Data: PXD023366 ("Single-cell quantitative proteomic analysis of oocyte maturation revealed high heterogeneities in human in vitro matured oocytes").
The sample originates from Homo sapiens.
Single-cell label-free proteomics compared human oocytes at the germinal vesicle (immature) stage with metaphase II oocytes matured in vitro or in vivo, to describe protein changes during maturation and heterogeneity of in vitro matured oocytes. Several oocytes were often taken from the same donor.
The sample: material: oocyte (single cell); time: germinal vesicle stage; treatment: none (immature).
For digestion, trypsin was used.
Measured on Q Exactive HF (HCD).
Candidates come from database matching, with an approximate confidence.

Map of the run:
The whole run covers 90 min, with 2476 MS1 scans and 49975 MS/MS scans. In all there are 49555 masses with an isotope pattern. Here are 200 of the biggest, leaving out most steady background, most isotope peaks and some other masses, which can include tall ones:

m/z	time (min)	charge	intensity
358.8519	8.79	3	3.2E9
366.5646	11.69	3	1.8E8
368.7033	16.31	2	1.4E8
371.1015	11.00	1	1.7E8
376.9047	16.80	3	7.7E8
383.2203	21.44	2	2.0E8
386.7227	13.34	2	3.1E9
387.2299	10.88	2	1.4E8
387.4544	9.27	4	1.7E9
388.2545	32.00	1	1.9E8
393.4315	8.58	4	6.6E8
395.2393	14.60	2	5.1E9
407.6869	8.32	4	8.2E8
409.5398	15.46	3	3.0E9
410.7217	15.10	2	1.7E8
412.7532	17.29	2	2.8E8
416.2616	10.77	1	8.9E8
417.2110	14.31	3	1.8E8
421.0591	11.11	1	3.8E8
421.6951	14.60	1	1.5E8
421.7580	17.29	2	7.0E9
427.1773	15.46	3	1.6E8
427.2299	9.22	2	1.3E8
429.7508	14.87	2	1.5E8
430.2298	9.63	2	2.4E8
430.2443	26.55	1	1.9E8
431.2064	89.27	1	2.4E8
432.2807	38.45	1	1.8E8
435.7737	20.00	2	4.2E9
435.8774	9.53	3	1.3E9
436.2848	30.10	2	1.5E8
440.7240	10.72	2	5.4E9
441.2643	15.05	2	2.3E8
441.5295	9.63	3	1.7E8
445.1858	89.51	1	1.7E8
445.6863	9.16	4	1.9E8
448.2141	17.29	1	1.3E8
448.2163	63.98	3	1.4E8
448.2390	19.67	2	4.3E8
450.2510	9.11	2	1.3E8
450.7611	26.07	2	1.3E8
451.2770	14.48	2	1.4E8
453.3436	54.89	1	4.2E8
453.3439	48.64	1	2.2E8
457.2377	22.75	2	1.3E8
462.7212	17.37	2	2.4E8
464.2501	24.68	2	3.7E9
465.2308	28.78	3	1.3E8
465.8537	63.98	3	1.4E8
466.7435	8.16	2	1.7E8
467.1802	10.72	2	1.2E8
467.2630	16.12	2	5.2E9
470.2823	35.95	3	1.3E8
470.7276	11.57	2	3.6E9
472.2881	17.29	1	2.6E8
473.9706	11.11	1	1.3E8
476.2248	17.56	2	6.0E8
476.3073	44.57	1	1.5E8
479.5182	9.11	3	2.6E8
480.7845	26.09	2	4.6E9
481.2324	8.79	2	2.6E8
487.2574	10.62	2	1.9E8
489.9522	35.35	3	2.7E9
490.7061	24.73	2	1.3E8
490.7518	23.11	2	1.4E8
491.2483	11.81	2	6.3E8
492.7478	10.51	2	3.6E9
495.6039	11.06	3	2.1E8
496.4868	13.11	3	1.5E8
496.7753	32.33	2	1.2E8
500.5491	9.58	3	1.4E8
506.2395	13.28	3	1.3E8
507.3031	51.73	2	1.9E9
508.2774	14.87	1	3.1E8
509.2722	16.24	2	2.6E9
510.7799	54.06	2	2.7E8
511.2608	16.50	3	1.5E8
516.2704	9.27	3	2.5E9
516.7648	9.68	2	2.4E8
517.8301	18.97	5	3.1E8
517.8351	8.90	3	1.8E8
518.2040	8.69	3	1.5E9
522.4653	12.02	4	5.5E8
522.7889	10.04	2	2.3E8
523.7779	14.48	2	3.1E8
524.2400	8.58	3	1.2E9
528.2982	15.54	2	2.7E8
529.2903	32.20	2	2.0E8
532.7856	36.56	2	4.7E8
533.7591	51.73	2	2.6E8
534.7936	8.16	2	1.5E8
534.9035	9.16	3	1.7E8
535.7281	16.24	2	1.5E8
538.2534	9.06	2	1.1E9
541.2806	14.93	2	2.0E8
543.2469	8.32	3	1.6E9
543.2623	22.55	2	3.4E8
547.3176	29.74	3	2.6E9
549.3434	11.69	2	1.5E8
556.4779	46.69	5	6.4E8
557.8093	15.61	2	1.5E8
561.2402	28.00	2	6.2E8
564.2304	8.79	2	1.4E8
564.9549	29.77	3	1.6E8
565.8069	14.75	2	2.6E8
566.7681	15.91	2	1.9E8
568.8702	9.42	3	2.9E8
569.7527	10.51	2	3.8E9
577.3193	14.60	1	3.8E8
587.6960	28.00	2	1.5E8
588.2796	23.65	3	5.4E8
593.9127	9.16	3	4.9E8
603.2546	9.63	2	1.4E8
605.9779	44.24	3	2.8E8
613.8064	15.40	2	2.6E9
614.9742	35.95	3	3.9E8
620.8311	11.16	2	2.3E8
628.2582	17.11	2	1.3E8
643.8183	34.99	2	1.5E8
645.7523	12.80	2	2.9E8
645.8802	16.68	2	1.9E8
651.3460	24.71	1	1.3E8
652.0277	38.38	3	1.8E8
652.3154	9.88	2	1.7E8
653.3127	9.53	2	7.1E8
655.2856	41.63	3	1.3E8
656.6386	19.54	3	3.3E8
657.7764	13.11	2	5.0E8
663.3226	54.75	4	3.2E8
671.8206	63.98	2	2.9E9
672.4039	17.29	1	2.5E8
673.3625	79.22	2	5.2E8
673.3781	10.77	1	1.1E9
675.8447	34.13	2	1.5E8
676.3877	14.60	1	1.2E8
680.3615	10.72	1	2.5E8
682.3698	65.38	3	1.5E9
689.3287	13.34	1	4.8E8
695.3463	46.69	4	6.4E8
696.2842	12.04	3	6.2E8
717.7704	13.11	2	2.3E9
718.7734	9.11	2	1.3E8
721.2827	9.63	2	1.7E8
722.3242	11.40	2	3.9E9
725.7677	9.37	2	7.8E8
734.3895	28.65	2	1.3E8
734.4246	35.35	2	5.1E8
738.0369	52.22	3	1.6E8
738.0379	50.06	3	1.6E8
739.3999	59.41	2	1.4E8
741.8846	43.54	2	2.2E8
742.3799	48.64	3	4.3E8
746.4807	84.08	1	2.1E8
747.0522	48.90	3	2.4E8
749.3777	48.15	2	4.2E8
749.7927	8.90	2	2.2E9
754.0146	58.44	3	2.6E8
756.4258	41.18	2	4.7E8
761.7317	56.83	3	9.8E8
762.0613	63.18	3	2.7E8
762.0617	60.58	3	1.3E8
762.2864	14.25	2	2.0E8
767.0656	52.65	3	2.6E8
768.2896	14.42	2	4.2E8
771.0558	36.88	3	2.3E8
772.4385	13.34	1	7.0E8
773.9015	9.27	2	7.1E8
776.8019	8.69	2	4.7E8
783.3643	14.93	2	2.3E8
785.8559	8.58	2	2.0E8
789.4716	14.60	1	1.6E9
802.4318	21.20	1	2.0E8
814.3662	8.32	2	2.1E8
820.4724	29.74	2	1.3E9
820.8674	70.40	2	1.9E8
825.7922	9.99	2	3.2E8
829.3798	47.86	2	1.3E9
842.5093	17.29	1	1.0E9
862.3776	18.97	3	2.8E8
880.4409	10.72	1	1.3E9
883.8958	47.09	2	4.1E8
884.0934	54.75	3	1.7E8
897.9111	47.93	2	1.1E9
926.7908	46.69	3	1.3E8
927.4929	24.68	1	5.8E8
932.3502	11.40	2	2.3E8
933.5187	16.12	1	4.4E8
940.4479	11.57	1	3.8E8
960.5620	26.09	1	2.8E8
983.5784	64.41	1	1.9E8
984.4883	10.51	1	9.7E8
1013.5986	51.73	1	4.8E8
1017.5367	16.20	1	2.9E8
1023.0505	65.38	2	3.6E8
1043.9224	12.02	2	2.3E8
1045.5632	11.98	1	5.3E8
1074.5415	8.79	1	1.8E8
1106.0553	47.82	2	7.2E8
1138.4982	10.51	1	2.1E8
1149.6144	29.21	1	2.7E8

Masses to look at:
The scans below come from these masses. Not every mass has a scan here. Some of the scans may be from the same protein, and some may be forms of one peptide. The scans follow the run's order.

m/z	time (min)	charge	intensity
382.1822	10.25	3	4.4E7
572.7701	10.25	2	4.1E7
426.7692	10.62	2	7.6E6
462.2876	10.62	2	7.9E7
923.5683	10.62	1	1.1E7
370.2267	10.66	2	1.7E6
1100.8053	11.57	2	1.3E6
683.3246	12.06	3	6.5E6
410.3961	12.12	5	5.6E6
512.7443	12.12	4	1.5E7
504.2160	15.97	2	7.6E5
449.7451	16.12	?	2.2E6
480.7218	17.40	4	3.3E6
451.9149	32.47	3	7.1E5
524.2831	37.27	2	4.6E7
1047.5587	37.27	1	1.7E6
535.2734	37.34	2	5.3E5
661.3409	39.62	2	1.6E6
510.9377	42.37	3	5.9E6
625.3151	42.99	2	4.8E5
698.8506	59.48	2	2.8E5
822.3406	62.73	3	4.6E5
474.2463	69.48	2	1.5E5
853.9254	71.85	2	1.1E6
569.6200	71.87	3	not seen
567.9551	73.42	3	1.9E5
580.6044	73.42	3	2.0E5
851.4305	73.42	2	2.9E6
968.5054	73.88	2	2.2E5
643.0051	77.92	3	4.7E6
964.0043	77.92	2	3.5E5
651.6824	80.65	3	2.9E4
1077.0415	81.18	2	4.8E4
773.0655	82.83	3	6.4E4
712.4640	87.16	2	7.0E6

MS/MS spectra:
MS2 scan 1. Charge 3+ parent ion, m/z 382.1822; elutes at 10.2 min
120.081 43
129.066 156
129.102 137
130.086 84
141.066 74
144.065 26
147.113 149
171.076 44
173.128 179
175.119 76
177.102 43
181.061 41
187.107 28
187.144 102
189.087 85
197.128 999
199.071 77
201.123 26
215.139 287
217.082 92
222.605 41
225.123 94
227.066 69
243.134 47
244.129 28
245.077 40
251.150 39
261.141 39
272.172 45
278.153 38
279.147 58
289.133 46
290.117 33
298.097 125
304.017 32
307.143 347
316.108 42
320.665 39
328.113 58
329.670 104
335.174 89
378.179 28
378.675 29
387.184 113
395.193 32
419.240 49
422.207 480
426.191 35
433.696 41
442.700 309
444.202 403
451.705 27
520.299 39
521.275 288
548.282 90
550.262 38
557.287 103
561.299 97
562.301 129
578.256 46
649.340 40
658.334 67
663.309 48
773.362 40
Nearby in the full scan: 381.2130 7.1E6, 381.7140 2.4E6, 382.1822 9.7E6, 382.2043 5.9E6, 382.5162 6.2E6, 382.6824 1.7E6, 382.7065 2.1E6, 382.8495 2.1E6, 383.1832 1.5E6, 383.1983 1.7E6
Proposed peptide: ELEDTLHC[+57.0215]K
Probability: 0.99
Protein: NACHT, LRR and PYD domains-containing protein 13 (NLRP13, Q86W25)
Peak labels: 129.102 -> y1-H2O; 130.086 -> y1-NH3; 147.113 -> y1; 215.139 -> a2; 222.605 -> y3 2+; 225.123 -> b2-H2O; 243.134 -> b2; 279.147 -> y4 2+; 289.133 -> y2-H2O; 290.117 -> y2-NH3; 307.143 -> y2; 320.665 -> y5-H2O 2+; 329.670 -> y5 2+; 378.179 -> y6-H2O 2+; 378.675 -> y6-NH3 2+; 387.184 -> y6 2+; 426.191 -> y3-H2O; 442.700 -> y7-H2O 2+; 444.202 -> y3; 451.705 -> y7 2+; 557.287 -> y4; 658.334 -> y5; 773.362 -> y6

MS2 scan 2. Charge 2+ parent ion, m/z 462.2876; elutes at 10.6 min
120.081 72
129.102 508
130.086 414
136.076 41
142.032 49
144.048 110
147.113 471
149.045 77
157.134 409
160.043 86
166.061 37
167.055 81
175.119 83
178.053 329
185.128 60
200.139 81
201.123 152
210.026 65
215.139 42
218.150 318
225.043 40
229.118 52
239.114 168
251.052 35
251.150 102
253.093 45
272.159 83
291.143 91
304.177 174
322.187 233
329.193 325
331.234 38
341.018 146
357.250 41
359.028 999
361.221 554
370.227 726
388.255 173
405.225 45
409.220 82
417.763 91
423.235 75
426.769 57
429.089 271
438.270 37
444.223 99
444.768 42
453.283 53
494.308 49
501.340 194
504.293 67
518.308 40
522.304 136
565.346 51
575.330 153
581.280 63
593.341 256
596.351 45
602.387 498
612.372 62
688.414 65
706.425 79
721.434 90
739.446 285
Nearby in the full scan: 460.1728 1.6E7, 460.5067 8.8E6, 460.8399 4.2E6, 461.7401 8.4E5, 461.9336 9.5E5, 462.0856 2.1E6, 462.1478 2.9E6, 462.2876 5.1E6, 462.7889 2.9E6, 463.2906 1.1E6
Proposed peptide: ALHTLGLAK
Probability: 0.99
Protein: NACHT, LRR and PYD domains-containing protein 13 (NLRP13, Q86W25)
Peak labels: 129.102 -> y1-H2O; 130.086 -> y1-NH3; 147.113 -> y1; 157.134 -> a2; 185.128 -> b2; 200.139 -> y2-H2O; 201.123 -> y2-NH3; 215.139 -> internal TL; 218.150 -> y2; 239.114 -> internal HT; 251.150 -> internal LH; 272.159 -> internal TLG; 304.177 -> b3-H2O; 322.187 -> b3; 331.234 -> y3; 361.221 -> y7-H2O 2+; 370.227 -> y7 2+; 388.255 -> y4; 405.225 -> b4-H2O; 409.220 -> internal HTLG; 417.763 -> y8-H2O 2+; 423.235 -> b4; 426.769 -> y8 2+; 453.283 -> p-H2O 2+; 501.340 -> y5; 518.308 -> b5-H2O; 565.346 -> a6; 575.330 -> b6-H2O; 593.341 -> b6; 602.387 -> y6; 688.414 -> b7-H2O; 706.425 -> b7; 721.434 -> y7-H2O; 739.446 -> y7

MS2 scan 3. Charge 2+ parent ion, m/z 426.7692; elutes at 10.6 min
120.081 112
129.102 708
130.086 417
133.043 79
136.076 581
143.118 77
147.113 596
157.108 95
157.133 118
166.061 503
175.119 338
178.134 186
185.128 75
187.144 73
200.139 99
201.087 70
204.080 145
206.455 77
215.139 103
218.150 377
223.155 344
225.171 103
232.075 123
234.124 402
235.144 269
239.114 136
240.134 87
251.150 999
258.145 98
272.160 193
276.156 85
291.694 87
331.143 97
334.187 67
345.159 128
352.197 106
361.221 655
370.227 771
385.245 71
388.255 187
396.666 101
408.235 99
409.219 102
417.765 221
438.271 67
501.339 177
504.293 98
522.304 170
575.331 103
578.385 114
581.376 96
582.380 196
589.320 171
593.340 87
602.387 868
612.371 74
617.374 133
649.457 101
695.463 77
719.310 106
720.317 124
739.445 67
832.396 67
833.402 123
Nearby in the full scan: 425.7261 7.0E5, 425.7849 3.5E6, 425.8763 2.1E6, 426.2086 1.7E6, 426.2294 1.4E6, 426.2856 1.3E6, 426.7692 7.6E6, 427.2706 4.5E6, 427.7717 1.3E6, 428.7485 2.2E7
Relative to scan 2, this peptide measures about 71.04 Da lighter. The two peak together, so the shorter may have broken off the longer in the ion source. The peaks in common include scan 2's y1, y2, y4, y5, y6, y7 and y7 2+. Shifted by that mass: that scan's b3 to 251.150 (b2 here), b4 to 352.197 (b3 here), b6 to 522.304 (b5 here).
Proposed peptide: LHTLGLAK
Probability: 0.99
Protein: NACHT, LRR and PYD domains-containing protein 13 (NLRP13, Q86W25)
Peak labels: 129.102 -> y1-H2O; 130.086 -> y1-NH3; 147.113 -> y1; 157.133 -> internal LA-CO; 185.128 -> internal LA; 187.144 -> internal TL-CO; 200.139 -> y2-H2O; 215.139 -> internal TL; 218.150 -> y2; 223.155 -> a2; 239.114 -> internal HT; 251.150 -> b2; 272.160 -> internal TLG; 334.187 -> b3-H2O; 352.197 -> b3; 361.221 -> y7-H2O 2+; 370.227 -> y7 2+; 385.245 -> internal TLGL; 388.255 -> y4; 409.219 -> internal HTLG; 417.765 -> p-H2O 2+; 501.339 -> y5; 504.293 -> b5-H2O; 522.304 -> b5; 602.387 -> y6; 617.374 -> b6-H2O; 739.445 -> y7

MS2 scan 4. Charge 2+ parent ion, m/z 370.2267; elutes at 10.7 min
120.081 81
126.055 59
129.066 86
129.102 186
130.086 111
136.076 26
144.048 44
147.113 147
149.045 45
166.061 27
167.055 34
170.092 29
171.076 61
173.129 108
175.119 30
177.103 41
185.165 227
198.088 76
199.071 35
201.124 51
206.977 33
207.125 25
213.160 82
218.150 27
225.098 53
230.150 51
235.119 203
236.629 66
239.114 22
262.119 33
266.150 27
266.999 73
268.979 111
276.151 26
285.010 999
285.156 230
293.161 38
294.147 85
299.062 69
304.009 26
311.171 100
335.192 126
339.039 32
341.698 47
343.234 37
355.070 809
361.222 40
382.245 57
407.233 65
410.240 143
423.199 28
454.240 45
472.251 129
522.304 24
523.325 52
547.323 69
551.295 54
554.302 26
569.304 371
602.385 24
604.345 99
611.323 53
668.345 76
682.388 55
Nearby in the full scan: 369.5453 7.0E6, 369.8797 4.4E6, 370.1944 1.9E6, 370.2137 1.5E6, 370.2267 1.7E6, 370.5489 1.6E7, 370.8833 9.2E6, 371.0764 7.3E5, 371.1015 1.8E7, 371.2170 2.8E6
Proposed peptide: HTLGLAK
Probability: 0.50
Next best: something else 0.50
Protein: NACHT, LRR and PYD domains-containing protein 13 (NLRP13, Q86W25), if the peptide is right
Peak labels: 129.102 -> y1-H2O; 130.086 -> y1-NH3; 147.113 -> y1; 201.124 -> y2-NH3; 218.150 -> y2; 239.114 -> b2; 361.222 -> p-H2O 2+; 522.304 -> b5; 602.385 -> y6

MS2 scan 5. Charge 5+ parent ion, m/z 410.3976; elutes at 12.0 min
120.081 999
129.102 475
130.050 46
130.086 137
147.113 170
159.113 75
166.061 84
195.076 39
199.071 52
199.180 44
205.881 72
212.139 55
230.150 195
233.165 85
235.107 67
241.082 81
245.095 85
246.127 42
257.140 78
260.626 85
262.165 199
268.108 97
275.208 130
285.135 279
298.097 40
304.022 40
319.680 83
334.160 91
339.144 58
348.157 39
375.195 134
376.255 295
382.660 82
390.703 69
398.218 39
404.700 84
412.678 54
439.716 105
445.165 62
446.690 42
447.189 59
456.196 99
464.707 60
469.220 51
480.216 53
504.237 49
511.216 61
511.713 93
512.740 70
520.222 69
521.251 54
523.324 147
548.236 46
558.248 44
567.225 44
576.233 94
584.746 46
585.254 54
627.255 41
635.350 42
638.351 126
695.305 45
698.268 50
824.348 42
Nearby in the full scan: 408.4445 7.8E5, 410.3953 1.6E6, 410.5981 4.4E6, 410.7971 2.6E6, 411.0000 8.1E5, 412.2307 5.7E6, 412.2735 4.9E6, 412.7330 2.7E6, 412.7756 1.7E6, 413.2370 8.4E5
Proposed peptide: LFHC[+57.0215]LHESQEEDFTKK
Probability: 0.99
Protein: NACHT, LRR and PYD domains-containing protein 13 (NLRP13, Q86W25)
Peak labels: 120.081 -> imm F; 129.102 -> y1-H2O; 130.086 -> y1-NH3; 147.113 -> y1; 212.139 -> internal TK-H2O; 230.150 -> internal TK; 233.165 -> a2; 257.140 -> internal FH-CO; 262.165 -> y4 2+; 275.208 -> y2; 285.135 -> internal FH; 298.097 -> internal HC[+57.0215]; 319.680 -> y5 2+; 375.195 -> y6-H2O 2+; 376.255 -> y3; 398.218 -> b3; 404.700 -> b6 2+; 439.716 -> y7-H2O 2+; 445.165 -> internal FHC[+57.0215]; 469.220 -> b7 2+; 504.237 -> y8-NH3 2+; 512.740 -> b8 2+; 523.324 -> y4; 548.236 -> internal HC[+57.0215]LH; 558.248 -> b4; 638.351 -> y5

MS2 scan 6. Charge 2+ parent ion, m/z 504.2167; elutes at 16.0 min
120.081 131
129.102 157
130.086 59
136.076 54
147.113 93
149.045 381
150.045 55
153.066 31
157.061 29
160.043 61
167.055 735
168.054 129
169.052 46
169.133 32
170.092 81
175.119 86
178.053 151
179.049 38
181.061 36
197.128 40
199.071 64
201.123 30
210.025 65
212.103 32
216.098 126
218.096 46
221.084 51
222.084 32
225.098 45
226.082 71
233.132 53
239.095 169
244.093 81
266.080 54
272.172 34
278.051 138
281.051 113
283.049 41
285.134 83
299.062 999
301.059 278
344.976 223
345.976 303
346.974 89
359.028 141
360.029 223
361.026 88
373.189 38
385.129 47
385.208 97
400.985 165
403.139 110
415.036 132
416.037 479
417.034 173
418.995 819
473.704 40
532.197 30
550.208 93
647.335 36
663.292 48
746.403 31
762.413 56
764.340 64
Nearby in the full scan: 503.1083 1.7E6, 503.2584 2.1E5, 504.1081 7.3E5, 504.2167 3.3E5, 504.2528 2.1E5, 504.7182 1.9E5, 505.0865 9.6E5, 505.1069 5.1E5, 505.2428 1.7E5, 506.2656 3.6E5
Proposed peptide: NETLFHSC[+57.0215]
Probability: 0.90
Protein: NACHT, LRR and PYD domains-containing protein 13 (NLRP13, Q86W25)
Peak labels: 120.081 -> imm F; 179.049 -> y1; 216.098 -> a2; 226.082 -> b2-H2O; 244.093 -> b2; 266.080 -> y2; 385.129 -> y3-H2O; 403.139 -> y3; 532.197 -> y4-H2O; 550.208 -> y4; 663.292 -> y5; 764.340 -> y6

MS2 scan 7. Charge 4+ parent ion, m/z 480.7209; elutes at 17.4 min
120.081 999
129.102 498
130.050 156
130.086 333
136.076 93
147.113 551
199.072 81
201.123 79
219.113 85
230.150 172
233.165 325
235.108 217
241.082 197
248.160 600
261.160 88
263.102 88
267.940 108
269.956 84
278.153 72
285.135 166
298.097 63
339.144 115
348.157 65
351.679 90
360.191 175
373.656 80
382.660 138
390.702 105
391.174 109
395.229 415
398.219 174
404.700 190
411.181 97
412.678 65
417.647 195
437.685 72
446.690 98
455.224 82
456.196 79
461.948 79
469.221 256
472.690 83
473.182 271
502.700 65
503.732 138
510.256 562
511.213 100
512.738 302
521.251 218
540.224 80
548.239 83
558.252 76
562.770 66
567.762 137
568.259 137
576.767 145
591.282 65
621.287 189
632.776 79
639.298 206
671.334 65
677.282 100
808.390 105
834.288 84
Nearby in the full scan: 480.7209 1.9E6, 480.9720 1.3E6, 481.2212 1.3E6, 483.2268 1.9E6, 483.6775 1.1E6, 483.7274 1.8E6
Compared with scan 5, this peptide measures about 128.10 Da lighter. Shared peaks include that scan's b3, b4, b6 2+, b7 2+, b8 2+ and y1. Shifted by that mass: that scan's y3 to 248.160 (y2 here), y4 to 395.229 (y3 here), y5 to 510.256 (y4 here).
Proposed peptide: LFHC[+57.0215]LHESQEEDFTK
Probability: 0.99
Protein: NACHT, LRR and PYD domains-containing protein 13 (NLRP13, Q86W25)
Peak labels: 120.081 -> imm F; 129.102 -> y1-H2O; 130.086 -> y1-NH3; 147.113 -> y1; 230.150 -> y2-H2O; 233.165 -> a2; 235.108 -> internal DF-CO; 248.160 -> y2; 261.160 -> b2; 263.102 -> internal DF; 285.135 -> internal FH; 298.097 -> internal HC[+57.0215]; 395.229 -> y3; 398.219 -> b3; 404.700 -> b6 2+; 411.181 -> internal HC[+57.0215]L; 469.221 -> b7 2+; 503.732 -> b8-H2O 2+; 510.256 -> y4; 512.738 -> b8 2+; 540.224 -> internal C[+57.0215]LHE; 548.239 -> internal HC[+57.0215]LH; 558.252 -> b4; 567.762 -> b9-H2O 2+; 568.259 -> b9-NH3 2+; 576.767 -> b9 2+; 621.287 -> y5-H2O; 632.776 -> b10-NH3 2+; 639.298 -> y5; 671.334 -> b5; 808.390 -> b6

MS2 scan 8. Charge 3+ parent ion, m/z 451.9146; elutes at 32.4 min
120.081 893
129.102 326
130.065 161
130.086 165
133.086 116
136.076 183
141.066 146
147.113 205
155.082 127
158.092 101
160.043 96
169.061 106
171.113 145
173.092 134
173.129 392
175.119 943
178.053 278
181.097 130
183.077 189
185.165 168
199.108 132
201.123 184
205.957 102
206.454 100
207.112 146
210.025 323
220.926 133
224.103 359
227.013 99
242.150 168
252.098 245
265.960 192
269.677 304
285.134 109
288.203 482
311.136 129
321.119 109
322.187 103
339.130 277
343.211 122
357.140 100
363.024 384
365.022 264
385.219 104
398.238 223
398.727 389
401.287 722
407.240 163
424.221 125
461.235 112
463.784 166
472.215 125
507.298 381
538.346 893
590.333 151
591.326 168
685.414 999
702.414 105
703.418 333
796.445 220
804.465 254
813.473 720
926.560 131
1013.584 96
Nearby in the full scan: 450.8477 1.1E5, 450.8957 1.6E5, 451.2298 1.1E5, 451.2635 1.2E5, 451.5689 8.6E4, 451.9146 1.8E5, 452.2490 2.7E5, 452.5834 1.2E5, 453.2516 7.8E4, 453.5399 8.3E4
Proposed peptide: AE[-18.0106]SASLQFHILR
Probability: 0.85
Next best: something else 0.15
Protein: NACHT, LRR and PYD domains-containing protein 13 (NLRP13, Q86W25)
Peak labels: 120.081 -> imm F; 155.082 -> a2; 158.092 -> y1-NH3; 173.129 -> internal SL-CO; 175.119 -> y1; 183.077 -> b2; 201.123 -> internal SL; 242.150 -> internal LQ; 252.098 -> b3-H2O; 269.677 -> y4 2+; 285.134 -> internal FH; 288.203 -> y2; 343.211 -> y5 2+; 357.140 -> internal E[-18.0106]SAS; 398.727 -> y6-NH3 2+; 401.287 -> y3; 407.240 -> y6 2+; 463.784 -> y7 2+; 507.298 -> y8 2+; 538.346 -> y4; 685.414 -> y5; 796.445 -> y6-NH3; 813.473 -> y6; 926.560 -> y7; 1013.584 -> y8

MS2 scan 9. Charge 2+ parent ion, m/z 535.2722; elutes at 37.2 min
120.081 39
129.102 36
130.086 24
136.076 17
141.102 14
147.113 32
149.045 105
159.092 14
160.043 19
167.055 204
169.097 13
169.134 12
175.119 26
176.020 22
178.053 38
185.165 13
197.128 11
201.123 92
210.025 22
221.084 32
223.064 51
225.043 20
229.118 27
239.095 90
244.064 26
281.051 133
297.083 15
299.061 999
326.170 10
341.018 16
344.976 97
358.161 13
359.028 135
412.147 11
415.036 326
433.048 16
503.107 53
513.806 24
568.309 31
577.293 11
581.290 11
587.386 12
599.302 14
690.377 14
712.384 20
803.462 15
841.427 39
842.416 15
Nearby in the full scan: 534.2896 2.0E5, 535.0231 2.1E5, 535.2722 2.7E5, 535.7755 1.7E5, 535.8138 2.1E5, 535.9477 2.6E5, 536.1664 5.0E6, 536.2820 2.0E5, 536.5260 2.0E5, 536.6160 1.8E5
Proposed peptide: DLEILETSK + a sodium ion in place of a proton (+21.982 Da) (site open)
Probability: 0.40
Next best: something else 0.60
Protein: NACHT, LRR and PYD domains-containing protein 13 (NLRP13, Q86W25), if the peptide is right
Peak labels: 129.102 -> y1-H2O; 130.086 -> y1-NH3; 147.113 -> y1; 201.123 -> a2; 229.118 -> b2; 358.161 -> b3; 581.290 -> y5-H2O; 599.302 -> y5; 712.384 -> y6; 841.427 -> y7

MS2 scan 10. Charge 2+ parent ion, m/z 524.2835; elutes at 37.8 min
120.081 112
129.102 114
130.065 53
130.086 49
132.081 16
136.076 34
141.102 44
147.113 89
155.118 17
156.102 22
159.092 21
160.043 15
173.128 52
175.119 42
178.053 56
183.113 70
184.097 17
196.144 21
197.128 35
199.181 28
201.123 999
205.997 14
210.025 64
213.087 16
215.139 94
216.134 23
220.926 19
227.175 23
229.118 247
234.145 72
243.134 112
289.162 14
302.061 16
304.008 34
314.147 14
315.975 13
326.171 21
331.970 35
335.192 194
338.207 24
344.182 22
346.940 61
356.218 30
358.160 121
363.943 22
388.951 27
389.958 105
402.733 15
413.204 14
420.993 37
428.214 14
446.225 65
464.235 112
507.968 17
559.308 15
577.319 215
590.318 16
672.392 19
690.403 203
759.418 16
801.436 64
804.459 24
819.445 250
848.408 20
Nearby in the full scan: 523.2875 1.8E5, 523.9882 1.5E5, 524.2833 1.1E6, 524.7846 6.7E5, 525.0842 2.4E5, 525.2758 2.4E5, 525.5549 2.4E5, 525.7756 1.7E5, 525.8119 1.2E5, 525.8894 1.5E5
Proposed peptide: DLEILETSK
Probability: 0.99
Protein: NACHT, LRR and PYD domains-containing protein 13 (NLRP13, Q86W25)
Peak labels: 129.102 -> y1-H2O; 130.086 -> y1-NH3; 147.113 -> y1; 199.181 -> internal IL-CO; 201.123 -> a2; 215.139 -> internal LE-CO; 216.134 -> y2-H2O; 227.175 -> internal IL; 229.118 -> b2; 234.145 -> y2; 243.134 -> internal LE; 289.162 -> y5 2+; 326.171 -> internal LET-H2O; 335.192 -> y3; 338.207 -> internal LEI-H2O; 344.182 -> internal LET; 356.218 -> internal LEI; 358.160 -> b3; 446.225 -> y4-H2O; 464.235 -> y4; 559.308 -> y5-H2O; 577.319 -> y5; 672.392 -> y6-H2O; 690.403 -> y6; 801.436 -> y7-H2O; 819.445 -> y7

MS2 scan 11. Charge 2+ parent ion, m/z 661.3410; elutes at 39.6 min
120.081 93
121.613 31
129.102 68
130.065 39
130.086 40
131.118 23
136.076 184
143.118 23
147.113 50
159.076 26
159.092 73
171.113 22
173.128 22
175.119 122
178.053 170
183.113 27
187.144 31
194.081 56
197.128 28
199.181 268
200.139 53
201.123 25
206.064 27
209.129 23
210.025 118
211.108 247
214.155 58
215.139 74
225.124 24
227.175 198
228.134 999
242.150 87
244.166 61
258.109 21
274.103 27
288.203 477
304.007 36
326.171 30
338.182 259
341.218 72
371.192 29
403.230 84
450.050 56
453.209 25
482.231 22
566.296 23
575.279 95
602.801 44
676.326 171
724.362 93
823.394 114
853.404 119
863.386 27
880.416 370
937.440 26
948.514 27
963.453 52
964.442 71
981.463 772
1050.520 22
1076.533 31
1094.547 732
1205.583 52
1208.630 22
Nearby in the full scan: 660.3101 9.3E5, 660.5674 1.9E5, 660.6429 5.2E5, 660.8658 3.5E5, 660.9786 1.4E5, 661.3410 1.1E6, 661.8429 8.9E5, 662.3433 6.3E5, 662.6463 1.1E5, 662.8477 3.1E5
Proposed peptide: VQITGFTGDDLR
Probability: 0.99
Protein: NACHT, LRR and PYD domains-containing protein 13 (NLRP13, Q86W25)
Peak labels: 120.081 -> imm F; 159.076 -> internal TG; 175.119 -> y1; 187.144 -> internal IT-CO; 197.128 -> internal IT-H2O; 200.139 -> a2; 211.108 -> b2-NH3; 214.155 -> internal QI-CO; 215.139 -> internal IT; 228.134 -> b2; 242.150 -> internal QI; 274.103 -> internal TGD; 288.203 -> y2; 341.218 -> b3; 403.230 -> y3; 482.231 -> y9-H2O 2+; 575.279 -> y5; 602.801 -> y11-H2O 2+; 676.326 -> y6; 823.394 -> y7; 863.386 -> y8-NH3; 880.416 -> y8; 963.453 -> y9-H2O; 964.442 -> y9-NH3; 981.463 -> y9; 1076.533 -> y10-H2O; 1094.547 -> y10; 1205.583 -> y11-NH3

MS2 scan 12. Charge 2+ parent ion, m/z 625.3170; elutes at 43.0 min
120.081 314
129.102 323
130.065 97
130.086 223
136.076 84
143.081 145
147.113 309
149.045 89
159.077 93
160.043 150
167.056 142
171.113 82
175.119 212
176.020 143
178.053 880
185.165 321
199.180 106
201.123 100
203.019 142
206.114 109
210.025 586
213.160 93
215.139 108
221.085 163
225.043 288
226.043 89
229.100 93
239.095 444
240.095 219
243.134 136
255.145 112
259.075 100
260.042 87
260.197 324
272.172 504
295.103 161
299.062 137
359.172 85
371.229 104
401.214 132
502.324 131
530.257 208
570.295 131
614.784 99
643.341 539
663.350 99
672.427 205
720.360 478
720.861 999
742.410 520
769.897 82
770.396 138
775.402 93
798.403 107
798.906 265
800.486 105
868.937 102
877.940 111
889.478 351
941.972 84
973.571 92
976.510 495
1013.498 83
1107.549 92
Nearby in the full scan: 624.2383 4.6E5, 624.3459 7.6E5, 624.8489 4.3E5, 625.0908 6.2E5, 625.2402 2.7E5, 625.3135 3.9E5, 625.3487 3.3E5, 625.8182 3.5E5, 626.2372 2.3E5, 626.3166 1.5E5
Proposed peptide: AAMSFVLEEPR
Probability: 0.99
Protein: NACHT, LRR and PYD domains-containing protein 13 (NLRP13, Q86W25)
Peak labels: 120.081 -> imm F; 143.081 -> b2; 175.119 -> y1; 255.145 -> y2-NH3; 272.172 -> y2; 401.214 -> y3; 530.257 -> y4; 643.341 -> y5; 742.410 -> y6; 889.478 -> y7; 976.510 -> y8; 1107.549 -> y9

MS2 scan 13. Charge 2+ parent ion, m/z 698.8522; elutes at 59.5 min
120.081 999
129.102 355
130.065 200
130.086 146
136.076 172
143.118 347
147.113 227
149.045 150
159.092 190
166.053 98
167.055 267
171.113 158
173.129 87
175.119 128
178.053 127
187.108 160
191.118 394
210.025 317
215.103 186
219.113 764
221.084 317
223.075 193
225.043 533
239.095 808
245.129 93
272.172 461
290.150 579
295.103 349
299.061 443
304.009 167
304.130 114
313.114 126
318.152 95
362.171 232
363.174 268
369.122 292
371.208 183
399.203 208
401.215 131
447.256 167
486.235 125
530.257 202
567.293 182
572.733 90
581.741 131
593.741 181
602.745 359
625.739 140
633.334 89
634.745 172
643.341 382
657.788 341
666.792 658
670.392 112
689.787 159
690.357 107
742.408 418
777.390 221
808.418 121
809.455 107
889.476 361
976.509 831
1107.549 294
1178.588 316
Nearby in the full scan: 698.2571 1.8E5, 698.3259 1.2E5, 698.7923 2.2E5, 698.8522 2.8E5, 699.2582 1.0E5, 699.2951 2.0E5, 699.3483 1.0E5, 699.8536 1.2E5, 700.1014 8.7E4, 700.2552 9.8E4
Compared with scan 12, this peptide measures about 147.07 Da heavier. The peaks in common include that scan's y2, y3, y4, y5, y6, y7, y8 and y9. Shifted by that mass: that scan's b2 to 290.150 (b3 here).
Proposed peptide: FAAMSFVLEEPR
Probability: 0.99
Protein: NACHT, LRR and PYD domains-containing protein 13 (NLRP13, Q86W25)
Peak labels: 120.081 -> imm F; 175.119 -> y1; 191.118 -> a2; 219.113 -> b2; 272.172 -> y2; 290.150 -> b3; 401.215 -> y3; 530.257 -> y4; 643.341 -> y5; 742.408 -> y6; 889.476 -> y7; 976.509 -> y8; 1107.549 -> y9; 1178.588 -> y10

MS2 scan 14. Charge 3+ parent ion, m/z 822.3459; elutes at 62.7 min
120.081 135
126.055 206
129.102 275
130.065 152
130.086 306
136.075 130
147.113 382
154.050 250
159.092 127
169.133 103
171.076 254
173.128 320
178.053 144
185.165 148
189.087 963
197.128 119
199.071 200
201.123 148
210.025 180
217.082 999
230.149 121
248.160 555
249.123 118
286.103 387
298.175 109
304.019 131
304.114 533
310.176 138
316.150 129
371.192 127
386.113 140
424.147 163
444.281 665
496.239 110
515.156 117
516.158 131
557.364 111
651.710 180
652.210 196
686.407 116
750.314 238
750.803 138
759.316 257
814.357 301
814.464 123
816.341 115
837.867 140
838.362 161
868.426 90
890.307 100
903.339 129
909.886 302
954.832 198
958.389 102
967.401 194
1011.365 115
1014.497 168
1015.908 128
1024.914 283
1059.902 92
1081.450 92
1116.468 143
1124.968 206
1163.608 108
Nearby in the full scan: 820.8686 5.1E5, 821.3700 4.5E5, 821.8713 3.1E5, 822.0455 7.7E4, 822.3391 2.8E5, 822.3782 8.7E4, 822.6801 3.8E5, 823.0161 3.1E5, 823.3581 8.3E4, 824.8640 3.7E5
Proposed peptide: no confident match

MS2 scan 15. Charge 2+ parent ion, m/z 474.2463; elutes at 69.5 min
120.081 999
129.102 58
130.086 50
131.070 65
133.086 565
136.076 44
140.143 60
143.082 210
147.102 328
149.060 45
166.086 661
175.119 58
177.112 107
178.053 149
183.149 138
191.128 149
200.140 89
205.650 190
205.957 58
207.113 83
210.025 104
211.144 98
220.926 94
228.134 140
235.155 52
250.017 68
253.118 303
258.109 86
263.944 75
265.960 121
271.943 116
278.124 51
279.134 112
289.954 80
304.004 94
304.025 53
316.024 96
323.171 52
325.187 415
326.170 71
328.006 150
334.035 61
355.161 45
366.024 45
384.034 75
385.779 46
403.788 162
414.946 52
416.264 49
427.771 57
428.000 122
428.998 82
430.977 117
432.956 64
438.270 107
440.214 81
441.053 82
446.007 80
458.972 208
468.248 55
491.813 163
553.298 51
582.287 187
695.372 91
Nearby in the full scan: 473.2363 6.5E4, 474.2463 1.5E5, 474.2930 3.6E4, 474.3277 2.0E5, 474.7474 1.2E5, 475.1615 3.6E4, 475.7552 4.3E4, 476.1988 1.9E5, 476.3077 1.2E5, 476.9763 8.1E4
Proposed peptide: AADPLNLSF
Probability: 0.99
Protein: NACHT, LRR and PYD domains-containing protein 13 (NLRP13, Q86W25)
Peak labels: 120.081 -> imm F; 143.082 -> b2; 166.086 -> y1; 253.118 -> y2; 258.109 -> b3; 325.187 -> internal PLN; 326.170 -> internal DPL; 355.161 -> b4; 438.270 -> internal PLNL; 440.214 -> internal DPLN; 468.248 -> b5; 582.287 -> b6; 695.372 -> b7

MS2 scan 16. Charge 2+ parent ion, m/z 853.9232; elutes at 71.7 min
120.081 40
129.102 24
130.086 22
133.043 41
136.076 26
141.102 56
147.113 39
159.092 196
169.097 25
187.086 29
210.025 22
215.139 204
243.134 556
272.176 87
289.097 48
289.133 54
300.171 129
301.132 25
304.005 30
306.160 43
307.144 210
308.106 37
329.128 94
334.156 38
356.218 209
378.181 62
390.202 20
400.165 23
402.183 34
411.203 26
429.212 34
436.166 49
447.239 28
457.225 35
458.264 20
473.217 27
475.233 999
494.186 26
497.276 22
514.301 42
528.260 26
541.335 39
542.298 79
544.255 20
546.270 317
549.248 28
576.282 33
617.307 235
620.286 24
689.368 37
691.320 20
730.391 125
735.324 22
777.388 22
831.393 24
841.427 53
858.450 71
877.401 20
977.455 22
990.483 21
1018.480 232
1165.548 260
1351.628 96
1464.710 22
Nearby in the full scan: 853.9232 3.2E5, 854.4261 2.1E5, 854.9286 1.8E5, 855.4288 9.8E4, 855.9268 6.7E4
Proposed peptide: LELWFC[+57.0215]QLAAPAC[+57.0215]K
Probability: 0.99
Protein: NACHT, LRR and PYD domains-containing protein 13 (NLRP13, Q86W25)
Peak labels: 120.081 -> imm F; 129.102 -> y1-H2O; 130.086 -> y1-NH3; 133.043 -> imm C(cam); 141.102 -> internal AP-CO; 147.113 -> y1; 159.092 -> imm W; 169.097 -> internal AP; 215.139 -> a2; 243.134 -> b2; 272.176 -> internal LW-CO; 289.097 -> internal C[+57.0215]Q; 289.133 -> y2-H2O; 300.171 -> internal LW; 306.160 -> internal WF-CO; 307.144 -> y2; 308.106 -> internal FC[+57.0215]; 329.128 -> internal PAC[+57.0215]; 334.156 -> internal WF; 356.218 -> b3; 378.181 -> y3; 400.165 -> internal APAC[+57.0215]; 402.183 -> internal C[+57.0215]QL; 411.203 -> internal ELW-H2O; 429.212 -> internal ELW; 436.166 -> internal FC[+57.0215]Q; 447.239 -> internal LWF; 457.225 -> y4-H2O; 473.217 -> internal C[+57.0215]QLA; 475.233 -> y4; 494.186 -> internal WFC[+57.0215]; 514.301 -> a4; 542.298 -> b4; 546.270 -> y5; 549.248 -> internal FC[+57.0215]QL; 576.282 -> internal ELWF; 617.307 -> y6; 689.368 -> b5; 730.391 -> y7; 831.393 -> b6-H2O; 841.427 -> y8-NH3; 858.450 -> y8; 977.455 -> b7; 1018.480 -> y9; 1165.548 -> y10; 1351.628 -> y11; 1464.710 -> y12

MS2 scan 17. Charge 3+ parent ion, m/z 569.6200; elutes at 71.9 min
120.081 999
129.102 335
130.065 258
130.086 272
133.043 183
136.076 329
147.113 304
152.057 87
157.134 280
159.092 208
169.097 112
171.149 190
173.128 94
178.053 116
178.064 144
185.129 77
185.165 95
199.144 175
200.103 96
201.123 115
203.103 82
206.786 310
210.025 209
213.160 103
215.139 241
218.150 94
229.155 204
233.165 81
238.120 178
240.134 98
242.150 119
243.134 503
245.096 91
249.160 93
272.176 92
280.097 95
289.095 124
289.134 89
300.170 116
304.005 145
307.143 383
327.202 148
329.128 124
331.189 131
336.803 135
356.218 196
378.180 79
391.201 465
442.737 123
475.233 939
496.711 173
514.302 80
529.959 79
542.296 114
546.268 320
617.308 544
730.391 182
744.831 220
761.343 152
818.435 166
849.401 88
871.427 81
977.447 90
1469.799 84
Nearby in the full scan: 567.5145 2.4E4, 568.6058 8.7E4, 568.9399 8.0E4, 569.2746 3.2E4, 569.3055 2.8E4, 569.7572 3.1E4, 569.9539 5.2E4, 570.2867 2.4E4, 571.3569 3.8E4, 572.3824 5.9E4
The same neutral mass as scan 16, at another charge and at about the same time. The peaks in common include scan 16's b7, y1, y2, y3, y4, y5, y6 and y7.
Proposed peptide: LELWFC[+57.0215]QLAAPAC[+57.0215]K
Probability: 0.99
Protein: NACHT, LRR and PYD domains-containing protein 13 (NLRP13, Q86W25)
Peak labels: 120.081 -> imm F; 129.102 -> y1-H2O; 130.086 -> y1-NH3; 133.043 -> imm C(cam); 147.113 -> y1; 157.134 -> internal LA-CO; 159.092 -> imm W; 169.097 -> internal AP; 185.129 -> internal LA; 215.139 -> a2; 238.120 -> y4 2+; 240.134 -> internal AAP; 242.150 -> internal QL; 243.134 -> b2; 272.176 -> internal LW-CO; 289.095 -> internal C[+57.0215]Q; 289.134 -> y2-H2O; 300.170 -> internal LW; 307.143 -> y2; 329.128 -> internal PAC[+57.0215]; 356.218 -> b3; 378.180 -> y3; 475.233 -> y4; 514.302 -> a4; 542.296 -> b4; 546.268 -> y5; 617.308 -> y6; 730.391 -> y7; 849.401 -> b6; 977.447 -> b7

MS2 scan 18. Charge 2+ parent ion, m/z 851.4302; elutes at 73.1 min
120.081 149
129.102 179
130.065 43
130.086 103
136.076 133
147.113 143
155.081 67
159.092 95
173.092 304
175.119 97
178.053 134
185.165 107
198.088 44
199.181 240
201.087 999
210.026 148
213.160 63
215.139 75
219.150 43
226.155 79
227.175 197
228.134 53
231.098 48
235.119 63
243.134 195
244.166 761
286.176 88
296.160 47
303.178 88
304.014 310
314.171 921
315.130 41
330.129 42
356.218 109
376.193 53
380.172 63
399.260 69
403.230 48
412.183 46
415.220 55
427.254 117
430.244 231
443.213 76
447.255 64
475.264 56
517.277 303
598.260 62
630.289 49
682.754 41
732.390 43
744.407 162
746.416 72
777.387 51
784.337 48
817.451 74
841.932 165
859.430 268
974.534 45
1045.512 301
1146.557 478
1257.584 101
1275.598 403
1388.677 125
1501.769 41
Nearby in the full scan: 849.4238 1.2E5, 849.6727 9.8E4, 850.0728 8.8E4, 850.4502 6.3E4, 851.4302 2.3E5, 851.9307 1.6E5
Proposed peptide: AELLETWDNISWPK
Probability: 0.99
Protein: NACHT, LRR and PYD domains-containing protein 13 (NLRP13, Q86W25)
Peak labels: 129.102 -> y1-H2O; 130.086 -> y1-NH3; 147.113 -> y1; 159.092 -> imm W; 173.092 -> a2; 199.181 -> internal LL-CO; 201.087 -> b2; 215.139 -> internal EL-CO; 226.155 -> y2-H2O; 227.175 -> internal LL; 228.134 -> internal NI; 231.098 -> internal ET; 243.134 -> internal EL; 244.166 -> y2; 286.176 -> a3; 296.160 -> b3-H2O; 314.171 -> b3; 356.218 -> internal ELL; 399.260 -> a4; 427.254 -> b4; 430.244 -> y3; 517.277 -> y4; 744.407 -> y6; 859.430 -> y7; 1045.512 -> y8; 1146.557 -> y9; 1257.584 -> y10-H2O; 1275.598 -> y10; 1388.677 -> y11; 1501.769 -> y12

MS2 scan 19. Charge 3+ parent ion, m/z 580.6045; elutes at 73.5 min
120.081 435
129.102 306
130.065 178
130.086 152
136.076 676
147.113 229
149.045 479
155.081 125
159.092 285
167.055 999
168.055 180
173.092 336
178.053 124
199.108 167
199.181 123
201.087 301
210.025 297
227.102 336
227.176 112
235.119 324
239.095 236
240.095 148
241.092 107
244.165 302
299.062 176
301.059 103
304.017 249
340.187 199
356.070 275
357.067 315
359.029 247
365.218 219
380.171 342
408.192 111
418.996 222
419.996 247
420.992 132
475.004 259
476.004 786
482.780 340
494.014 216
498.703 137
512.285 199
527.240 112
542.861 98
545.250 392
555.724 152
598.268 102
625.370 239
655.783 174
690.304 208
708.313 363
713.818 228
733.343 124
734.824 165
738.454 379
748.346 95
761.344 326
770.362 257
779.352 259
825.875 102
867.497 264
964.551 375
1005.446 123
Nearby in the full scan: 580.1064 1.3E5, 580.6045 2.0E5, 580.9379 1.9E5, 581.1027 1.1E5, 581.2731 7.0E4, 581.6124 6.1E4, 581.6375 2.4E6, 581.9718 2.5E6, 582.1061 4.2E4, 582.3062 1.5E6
Proposed peptide: unknown

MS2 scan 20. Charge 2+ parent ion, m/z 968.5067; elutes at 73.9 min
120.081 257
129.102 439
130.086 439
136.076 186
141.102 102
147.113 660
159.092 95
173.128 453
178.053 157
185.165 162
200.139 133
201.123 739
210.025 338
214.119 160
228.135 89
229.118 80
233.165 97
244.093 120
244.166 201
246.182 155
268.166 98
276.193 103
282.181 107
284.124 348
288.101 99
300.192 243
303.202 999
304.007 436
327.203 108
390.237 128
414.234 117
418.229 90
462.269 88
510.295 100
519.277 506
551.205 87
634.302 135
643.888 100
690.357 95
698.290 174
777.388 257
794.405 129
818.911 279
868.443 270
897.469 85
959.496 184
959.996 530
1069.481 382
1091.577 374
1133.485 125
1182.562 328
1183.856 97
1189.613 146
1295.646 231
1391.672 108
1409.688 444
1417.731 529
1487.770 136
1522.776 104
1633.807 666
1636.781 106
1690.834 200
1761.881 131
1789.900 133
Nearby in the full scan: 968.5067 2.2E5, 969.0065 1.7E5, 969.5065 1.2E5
Proposed peptide: SLVNLNLLGNELDTDGVK and a sodium ion in place of a proton (+21.982 Da), position not fixed by the fragments
Probability: 0.90
Protein: NACHT, LRR and PYD domains-containing protein 13 (NLRP13, Q86W25)
Peak labels: 129.102 -> y1-H2O; 130.086 -> y1-NH3; 147.113 -> y1; 173.128 -> a2; 200.139 -> internal NL-CO; 201.123 -> b2; 214.119 -> internal VN; 228.135 -> internal NL; 229.118 -> internal LD; 246.182 -> y2; 282.181 -> b3-H2O; 300.192 -> b3; 303.202 -> y3; 327.203 -> internal LVN; 414.234 -> b4; 418.229 -> y4; 510.295 -> b5-NH3; 519.277 -> y5; 634.302 -> y6; 818.911 -> y15 2+; 868.443 -> y16 2+; 959.496 -> p-H2O 2+; 959.996 -> p-NH3 2+; 1069.481 -> y10; 1182.562 -> y11; 1189.613 -> b11; 1295.646 -> y12; 1391.672 -> y13-H2O; 1409.688 -> y13; 1417.731 -> b13; 1522.776 -> y14; 1633.807 -> b15; 1690.834 -> b16; 1789.900 -> b17

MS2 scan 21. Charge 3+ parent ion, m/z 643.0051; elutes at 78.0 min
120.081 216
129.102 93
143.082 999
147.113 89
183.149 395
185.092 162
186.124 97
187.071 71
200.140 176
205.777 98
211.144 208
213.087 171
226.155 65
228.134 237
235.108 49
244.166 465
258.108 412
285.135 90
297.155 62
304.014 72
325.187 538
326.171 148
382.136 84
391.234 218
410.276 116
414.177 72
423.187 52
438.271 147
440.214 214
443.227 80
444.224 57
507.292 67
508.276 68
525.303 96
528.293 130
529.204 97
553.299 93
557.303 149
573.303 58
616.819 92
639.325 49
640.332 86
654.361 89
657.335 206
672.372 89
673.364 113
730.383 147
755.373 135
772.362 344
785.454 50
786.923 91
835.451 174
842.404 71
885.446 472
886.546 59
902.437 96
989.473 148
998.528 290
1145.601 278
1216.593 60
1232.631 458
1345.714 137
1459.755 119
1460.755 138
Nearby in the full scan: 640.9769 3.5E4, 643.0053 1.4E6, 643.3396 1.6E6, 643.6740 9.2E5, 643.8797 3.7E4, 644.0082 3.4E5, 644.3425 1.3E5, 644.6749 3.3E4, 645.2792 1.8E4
Against scan 15, the neutral mass is about 979.52 Da heavier. Shared peaks include scan 15's b2 and b3. Shifted by that mass: that scan's y1 to 1145.601 (y9 here), y2 to 1232.631 (y10 here).
Proposed peptide: AADPLNLSFLLDEHFPK
Probability: 0.99
Protein: NACHT, LRR and PYD domains-containing protein 13 (NLRP13, Q86W25)
Peak labels: 120.081 -> imm F; 129.102 -> y1-H2O; 143.082 -> b2; 147.113 -> y1; 183.149 -> internal PL-CO; 185.092 -> internal DP-CO; 187.071 -> internal AD; 200.140 -> internal LN-CO; 211.144 -> internal PL; 213.087 -> internal DP; 226.155 -> y2-H2O; 228.134 -> internal LN; 235.108 -> internal SF; 244.166 -> y2; 258.108 -> b3; 285.135 -> internal HF; 325.187 -> internal PLN; 326.171 -> internal DPL; 382.136 -> internal DEH; 391.234 -> y3; 414.177 -> internal EHF; 438.271 -> internal PLNL; 440.214 -> internal DPLN; 443.227 -> y7 2+; 525.303 -> internal PLNLS; 528.293 -> y4; 529.204 -> internal DEHF; 557.303 -> y14 3+; 573.303 -> y9 2+; 616.819 -> y10 2+; 639.325 -> y5-H2O; 657.335 -> y5; 672.372 -> internal PLNLSF; 673.364 -> y11 2+; 730.383 -> y12 2+; 772.362 -> y6; 786.923 -> y13 2+; 835.451 -> y14 2+; 885.446 -> y7; 998.528 -> y8; 1145.601 -> y9; 1232.631 -> y10; 1345.714 -> y11; 1459.755 -> y12; 1460.755 -> y12 isotope

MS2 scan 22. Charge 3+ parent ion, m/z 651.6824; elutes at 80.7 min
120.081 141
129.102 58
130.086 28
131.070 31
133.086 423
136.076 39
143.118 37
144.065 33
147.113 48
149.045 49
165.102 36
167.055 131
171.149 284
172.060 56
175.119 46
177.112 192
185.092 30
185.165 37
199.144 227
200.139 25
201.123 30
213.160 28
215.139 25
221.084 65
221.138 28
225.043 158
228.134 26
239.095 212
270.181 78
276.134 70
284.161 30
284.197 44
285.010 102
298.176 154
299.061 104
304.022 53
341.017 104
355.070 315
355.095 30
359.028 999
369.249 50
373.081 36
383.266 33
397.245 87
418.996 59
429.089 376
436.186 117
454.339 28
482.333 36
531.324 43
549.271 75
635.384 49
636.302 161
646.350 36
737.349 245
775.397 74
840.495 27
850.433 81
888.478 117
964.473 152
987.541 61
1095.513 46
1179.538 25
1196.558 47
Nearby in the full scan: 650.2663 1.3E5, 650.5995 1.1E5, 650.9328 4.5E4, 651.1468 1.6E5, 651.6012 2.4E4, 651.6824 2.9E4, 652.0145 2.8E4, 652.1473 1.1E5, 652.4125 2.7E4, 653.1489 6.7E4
Proposed peptide: VVLGIFQTMNLTSLC[+57.0215]EK
Probability: 0.90
Protein: NACHT, LRR and PYD domains-containing protein 13 (NLRP13, Q86W25)
Peak labels: 120.081 -> imm F; 129.102 -> y1-H2O; 130.086 -> y1-NH3; 147.113 -> y1; 171.149 -> a2; 199.144 -> b2; 270.181 -> internal VLG; 284.197 -> internal LGI; 369.249 -> b4; 383.266 -> internal VLGI; 436.186 -> y3; 454.339 -> a5; 482.333 -> b5; 549.271 -> y4; 636.302 -> y5; 737.349 -> y6; 840.495 -> b8-H2O; 850.433 -> y7; 964.473 -> y8; 1095.513 -> y9; 1179.538 -> y10-NH3; 1196.558 -> y10

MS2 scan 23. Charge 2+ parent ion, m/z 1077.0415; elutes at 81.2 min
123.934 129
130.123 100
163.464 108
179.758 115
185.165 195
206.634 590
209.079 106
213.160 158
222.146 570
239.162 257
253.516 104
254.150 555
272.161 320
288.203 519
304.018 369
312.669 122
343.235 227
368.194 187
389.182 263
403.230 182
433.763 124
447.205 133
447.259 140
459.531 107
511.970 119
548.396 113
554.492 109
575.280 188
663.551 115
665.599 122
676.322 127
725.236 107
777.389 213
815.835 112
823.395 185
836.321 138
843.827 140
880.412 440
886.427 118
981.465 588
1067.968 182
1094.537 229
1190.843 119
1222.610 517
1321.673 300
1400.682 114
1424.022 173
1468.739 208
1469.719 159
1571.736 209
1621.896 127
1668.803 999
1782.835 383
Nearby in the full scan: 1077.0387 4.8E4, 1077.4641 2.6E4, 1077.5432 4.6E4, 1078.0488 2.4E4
Relative to scan 11, the neutral mass is about 831.40 Da heavier. Shared peaks include scan 11's y2, y3, y5, y6, y7, y8, y9 and y10.
Proposed peptide: ASLVNPCFVQITGFTGDDLR
Probability: 0.99
Protein: NACHT, LRR and PYD domains-containing protein 13 (NLRP13, Q86W25)
Peak labels: 185.165 -> internal LV-CO; 213.160 -> internal LV; 254.150 -> b3-H2O; 272.161 -> b3; 288.203 -> y2; 403.230 -> y3; 447.205 -> internal PCFV; 575.280 -> y5; 676.322 -> y6; 823.395 -> y7; 880.412 -> y8; 981.465 -> y9; 1094.537 -> y10; 1222.610 -> y11; 1321.673 -> y12; 1468.739 -> y13; 1571.736 -> y14; 1668.803 -> y15; 1782.835 -> y16

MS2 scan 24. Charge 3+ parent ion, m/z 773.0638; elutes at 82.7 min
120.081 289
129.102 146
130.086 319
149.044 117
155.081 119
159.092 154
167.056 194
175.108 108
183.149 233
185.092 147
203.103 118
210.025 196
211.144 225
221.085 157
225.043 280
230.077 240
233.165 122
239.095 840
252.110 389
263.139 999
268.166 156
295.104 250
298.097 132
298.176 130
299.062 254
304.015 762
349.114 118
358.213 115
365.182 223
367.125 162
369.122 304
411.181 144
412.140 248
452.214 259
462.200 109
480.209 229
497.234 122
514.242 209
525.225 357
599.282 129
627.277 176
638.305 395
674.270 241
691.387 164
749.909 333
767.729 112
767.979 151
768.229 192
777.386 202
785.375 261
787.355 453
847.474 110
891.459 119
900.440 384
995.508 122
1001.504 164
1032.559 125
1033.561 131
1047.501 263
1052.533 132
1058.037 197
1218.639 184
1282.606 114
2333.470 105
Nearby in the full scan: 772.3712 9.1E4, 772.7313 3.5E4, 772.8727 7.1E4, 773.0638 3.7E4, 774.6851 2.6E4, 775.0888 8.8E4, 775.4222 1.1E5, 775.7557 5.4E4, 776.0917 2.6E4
Proposed peptide: TTLAMQ[+0.9840]AMLHWANGVLFQQR
Probability: 0.70
Next best: TTLAMQAMLHWANGVLFQQR via the M+1 peak 0.10; something else 0.20
The extra dalton could be deamidation or an isotope peak.
Protein: NACHT, LRR and PYD domains-containing protein 13 (NLRP13, Q86W25)
Peak labels under the best match: 120.081 -> imm F; 159.092 -> imm W; 175.108 -> a2; 185.092 -> b2-H2O; 203.103 -> b2; 298.176 -> b3-H2O; 691.387 -> y5; 847.474 -> y7; 1001.504 -> y17 2+; 1032.559 -> y9; 1033.561 -> y9 isotope; 1058.037 -> y18 2+; 1218.639 -> y10

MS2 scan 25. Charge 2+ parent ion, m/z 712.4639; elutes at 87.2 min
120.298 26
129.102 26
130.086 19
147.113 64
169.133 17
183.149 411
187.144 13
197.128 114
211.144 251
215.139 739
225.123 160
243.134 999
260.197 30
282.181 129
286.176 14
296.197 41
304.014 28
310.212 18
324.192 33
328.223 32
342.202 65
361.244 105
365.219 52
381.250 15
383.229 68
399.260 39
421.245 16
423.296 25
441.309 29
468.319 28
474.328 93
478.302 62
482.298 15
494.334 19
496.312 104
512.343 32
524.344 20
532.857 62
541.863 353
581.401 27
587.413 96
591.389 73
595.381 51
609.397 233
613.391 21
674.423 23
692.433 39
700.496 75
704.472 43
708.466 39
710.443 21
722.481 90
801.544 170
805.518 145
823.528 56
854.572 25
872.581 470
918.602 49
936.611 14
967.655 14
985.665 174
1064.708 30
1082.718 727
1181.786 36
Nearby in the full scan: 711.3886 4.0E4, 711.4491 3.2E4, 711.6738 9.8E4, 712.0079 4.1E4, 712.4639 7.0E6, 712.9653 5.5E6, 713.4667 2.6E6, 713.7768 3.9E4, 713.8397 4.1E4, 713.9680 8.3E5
Proposed peptide: ELVPLATLLITIK
Probability: 0.99
Protein: NACHT, LRR and PYD domains-containing protein 13 (NLRP13, Q86W25)
Peak labels: 129.102 -> y1-H2O; 130.086 -> y1-NH3; 147.113 -> y1; 169.133 -> internal VP-CO; 183.149 -> internal PL-CO; 197.128 -> internal VP; 211.144 -> internal PL; 215.139 -> a2; 225.123 -> b2-H2O; 243.134 -> b2; 260.197 -> y2; 282.181 -> internal PLA; 286.176 -> internal LAT; 310.212 -> internal LVP; 324.192 -> b3-H2O; 328.223 -> internal TLL; 342.202 -> b3; 361.244 -> y3; 381.250 -> internal VPLA; 383.229 -> internal PLAT; 399.260 -> internal LATL; 421.245 -> b4-H2O; 423.296 -> internal LVPL; 441.309 -> internal TLLI; 474.328 -> y4; 496.312 -> internal PLATL; 532.857 -> y10-H2O 2+; 541.863 -> y10 2+; 587.413 -> y5; 609.397 -> internal PLATLL; 700.496 -> y6; 801.544 -> y7; 854.572 -> y8-H2O; 872.581 -> y8; 967.655 -> y9-H2O; 985.665 -> y9; 1064.708 -> y10-H2O; 1082.718 -> y10; 1181.786 -> y11

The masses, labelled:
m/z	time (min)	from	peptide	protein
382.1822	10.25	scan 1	ELEDTLHC[+57.0215]K	NLRP13
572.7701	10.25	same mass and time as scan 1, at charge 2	ELEDTLHC[+57.0215]K	NLRP13
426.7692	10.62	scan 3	LHTLGLAK	NLRP13
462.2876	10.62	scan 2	ALHTLGLAK	NLRP13
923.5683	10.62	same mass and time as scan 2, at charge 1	ALHTLGLAK	NLRP13
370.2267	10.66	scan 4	HTLGLAK (only a guess)	NLRP13, if the peptide is right
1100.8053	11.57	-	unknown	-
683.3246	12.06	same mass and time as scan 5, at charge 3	LFHC[+57.0215]LHESQEEDFTKK	NLRP13
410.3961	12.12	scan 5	LFHC[+57.0215]LHESQEEDFTKK	NLRP13
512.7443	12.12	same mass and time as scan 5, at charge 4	LFHC[+57.0215]LHESQEEDFTKK	NLRP13
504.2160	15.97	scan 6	NETLFHSC[+57.0215]	NLRP13
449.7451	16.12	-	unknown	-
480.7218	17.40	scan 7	LFHC[+57.0215]LHESQEEDFTK	NLRP13
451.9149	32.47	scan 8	AE[-18.0106]SASLQFHILR	NLRP13
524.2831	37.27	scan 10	DLEILETSK	NLRP13
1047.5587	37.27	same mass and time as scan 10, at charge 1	DLEILETSK	NLRP13
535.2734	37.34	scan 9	DLEILETSK with a sodium ion in place of a proton (+21.982 Da); the site is not settled (only a guess)	NLRP13, if the peptide is right
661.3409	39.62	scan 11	VQITGFTGDDLR	NLRP13
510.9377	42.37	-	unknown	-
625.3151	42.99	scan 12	AAMSFVLEEPR	NLRP13
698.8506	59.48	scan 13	FAAMSFVLEEPR	NLRP13
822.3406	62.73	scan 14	unknown	-
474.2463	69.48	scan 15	AADPLNLSF	NLRP13
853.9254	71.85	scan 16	LELWFC[+57.0215]QLAAPAC[+57.0215]K	NLRP13
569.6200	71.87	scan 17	LELWFC[+57.0215]QLAAPAC[+57.0215]K	NLRP13
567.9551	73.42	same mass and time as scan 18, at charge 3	AELLETWDNISWPK	NLRP13
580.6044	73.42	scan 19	unknown	-
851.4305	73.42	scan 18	AELLETWDNISWPK	NLRP13
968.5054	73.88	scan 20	SLVNLNLLGNELDTDGVK with a sodium ion in place of a proton (+21.982 Da); the site is not settled	NLRP13
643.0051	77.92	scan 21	AADPLNLSFLLDEHFPK	NLRP13
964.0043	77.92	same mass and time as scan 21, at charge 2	AADPLNLSFLLDEHFPK	NLRP13
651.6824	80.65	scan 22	VVLGIFQTMNLTSLC[+57.0215]EK	NLRP13
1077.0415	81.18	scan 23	ASLVNPCFVQITGFTGDDLR	NLRP13
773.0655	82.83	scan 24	TTLAMQ[+0.9840]AMLHWANGVLFQQR (uncertain)	NLRP13
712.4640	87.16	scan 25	ELVPLATLLITIK	NLRP13

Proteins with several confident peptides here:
- Scans 1, 2, 3, 5, 6, 7, 8, 10, 11, 12, 13, 15, 16, 17, 18, 20, 21, 22, 23, 24 and 25: 20 peptides of NACHT, LRR and PYD domains-containing protein 13 (NLRP13, Q86W25). These scans cover residues 62-78, 84-100, 186-199, 242-261, 352-364, 373-392, 415-422, 543-554, 599-607, 626-653, 699-707, 872-885, 981-989 and 1009-1026 of its 1043 residues. Scans 4 and 9 may belong here too.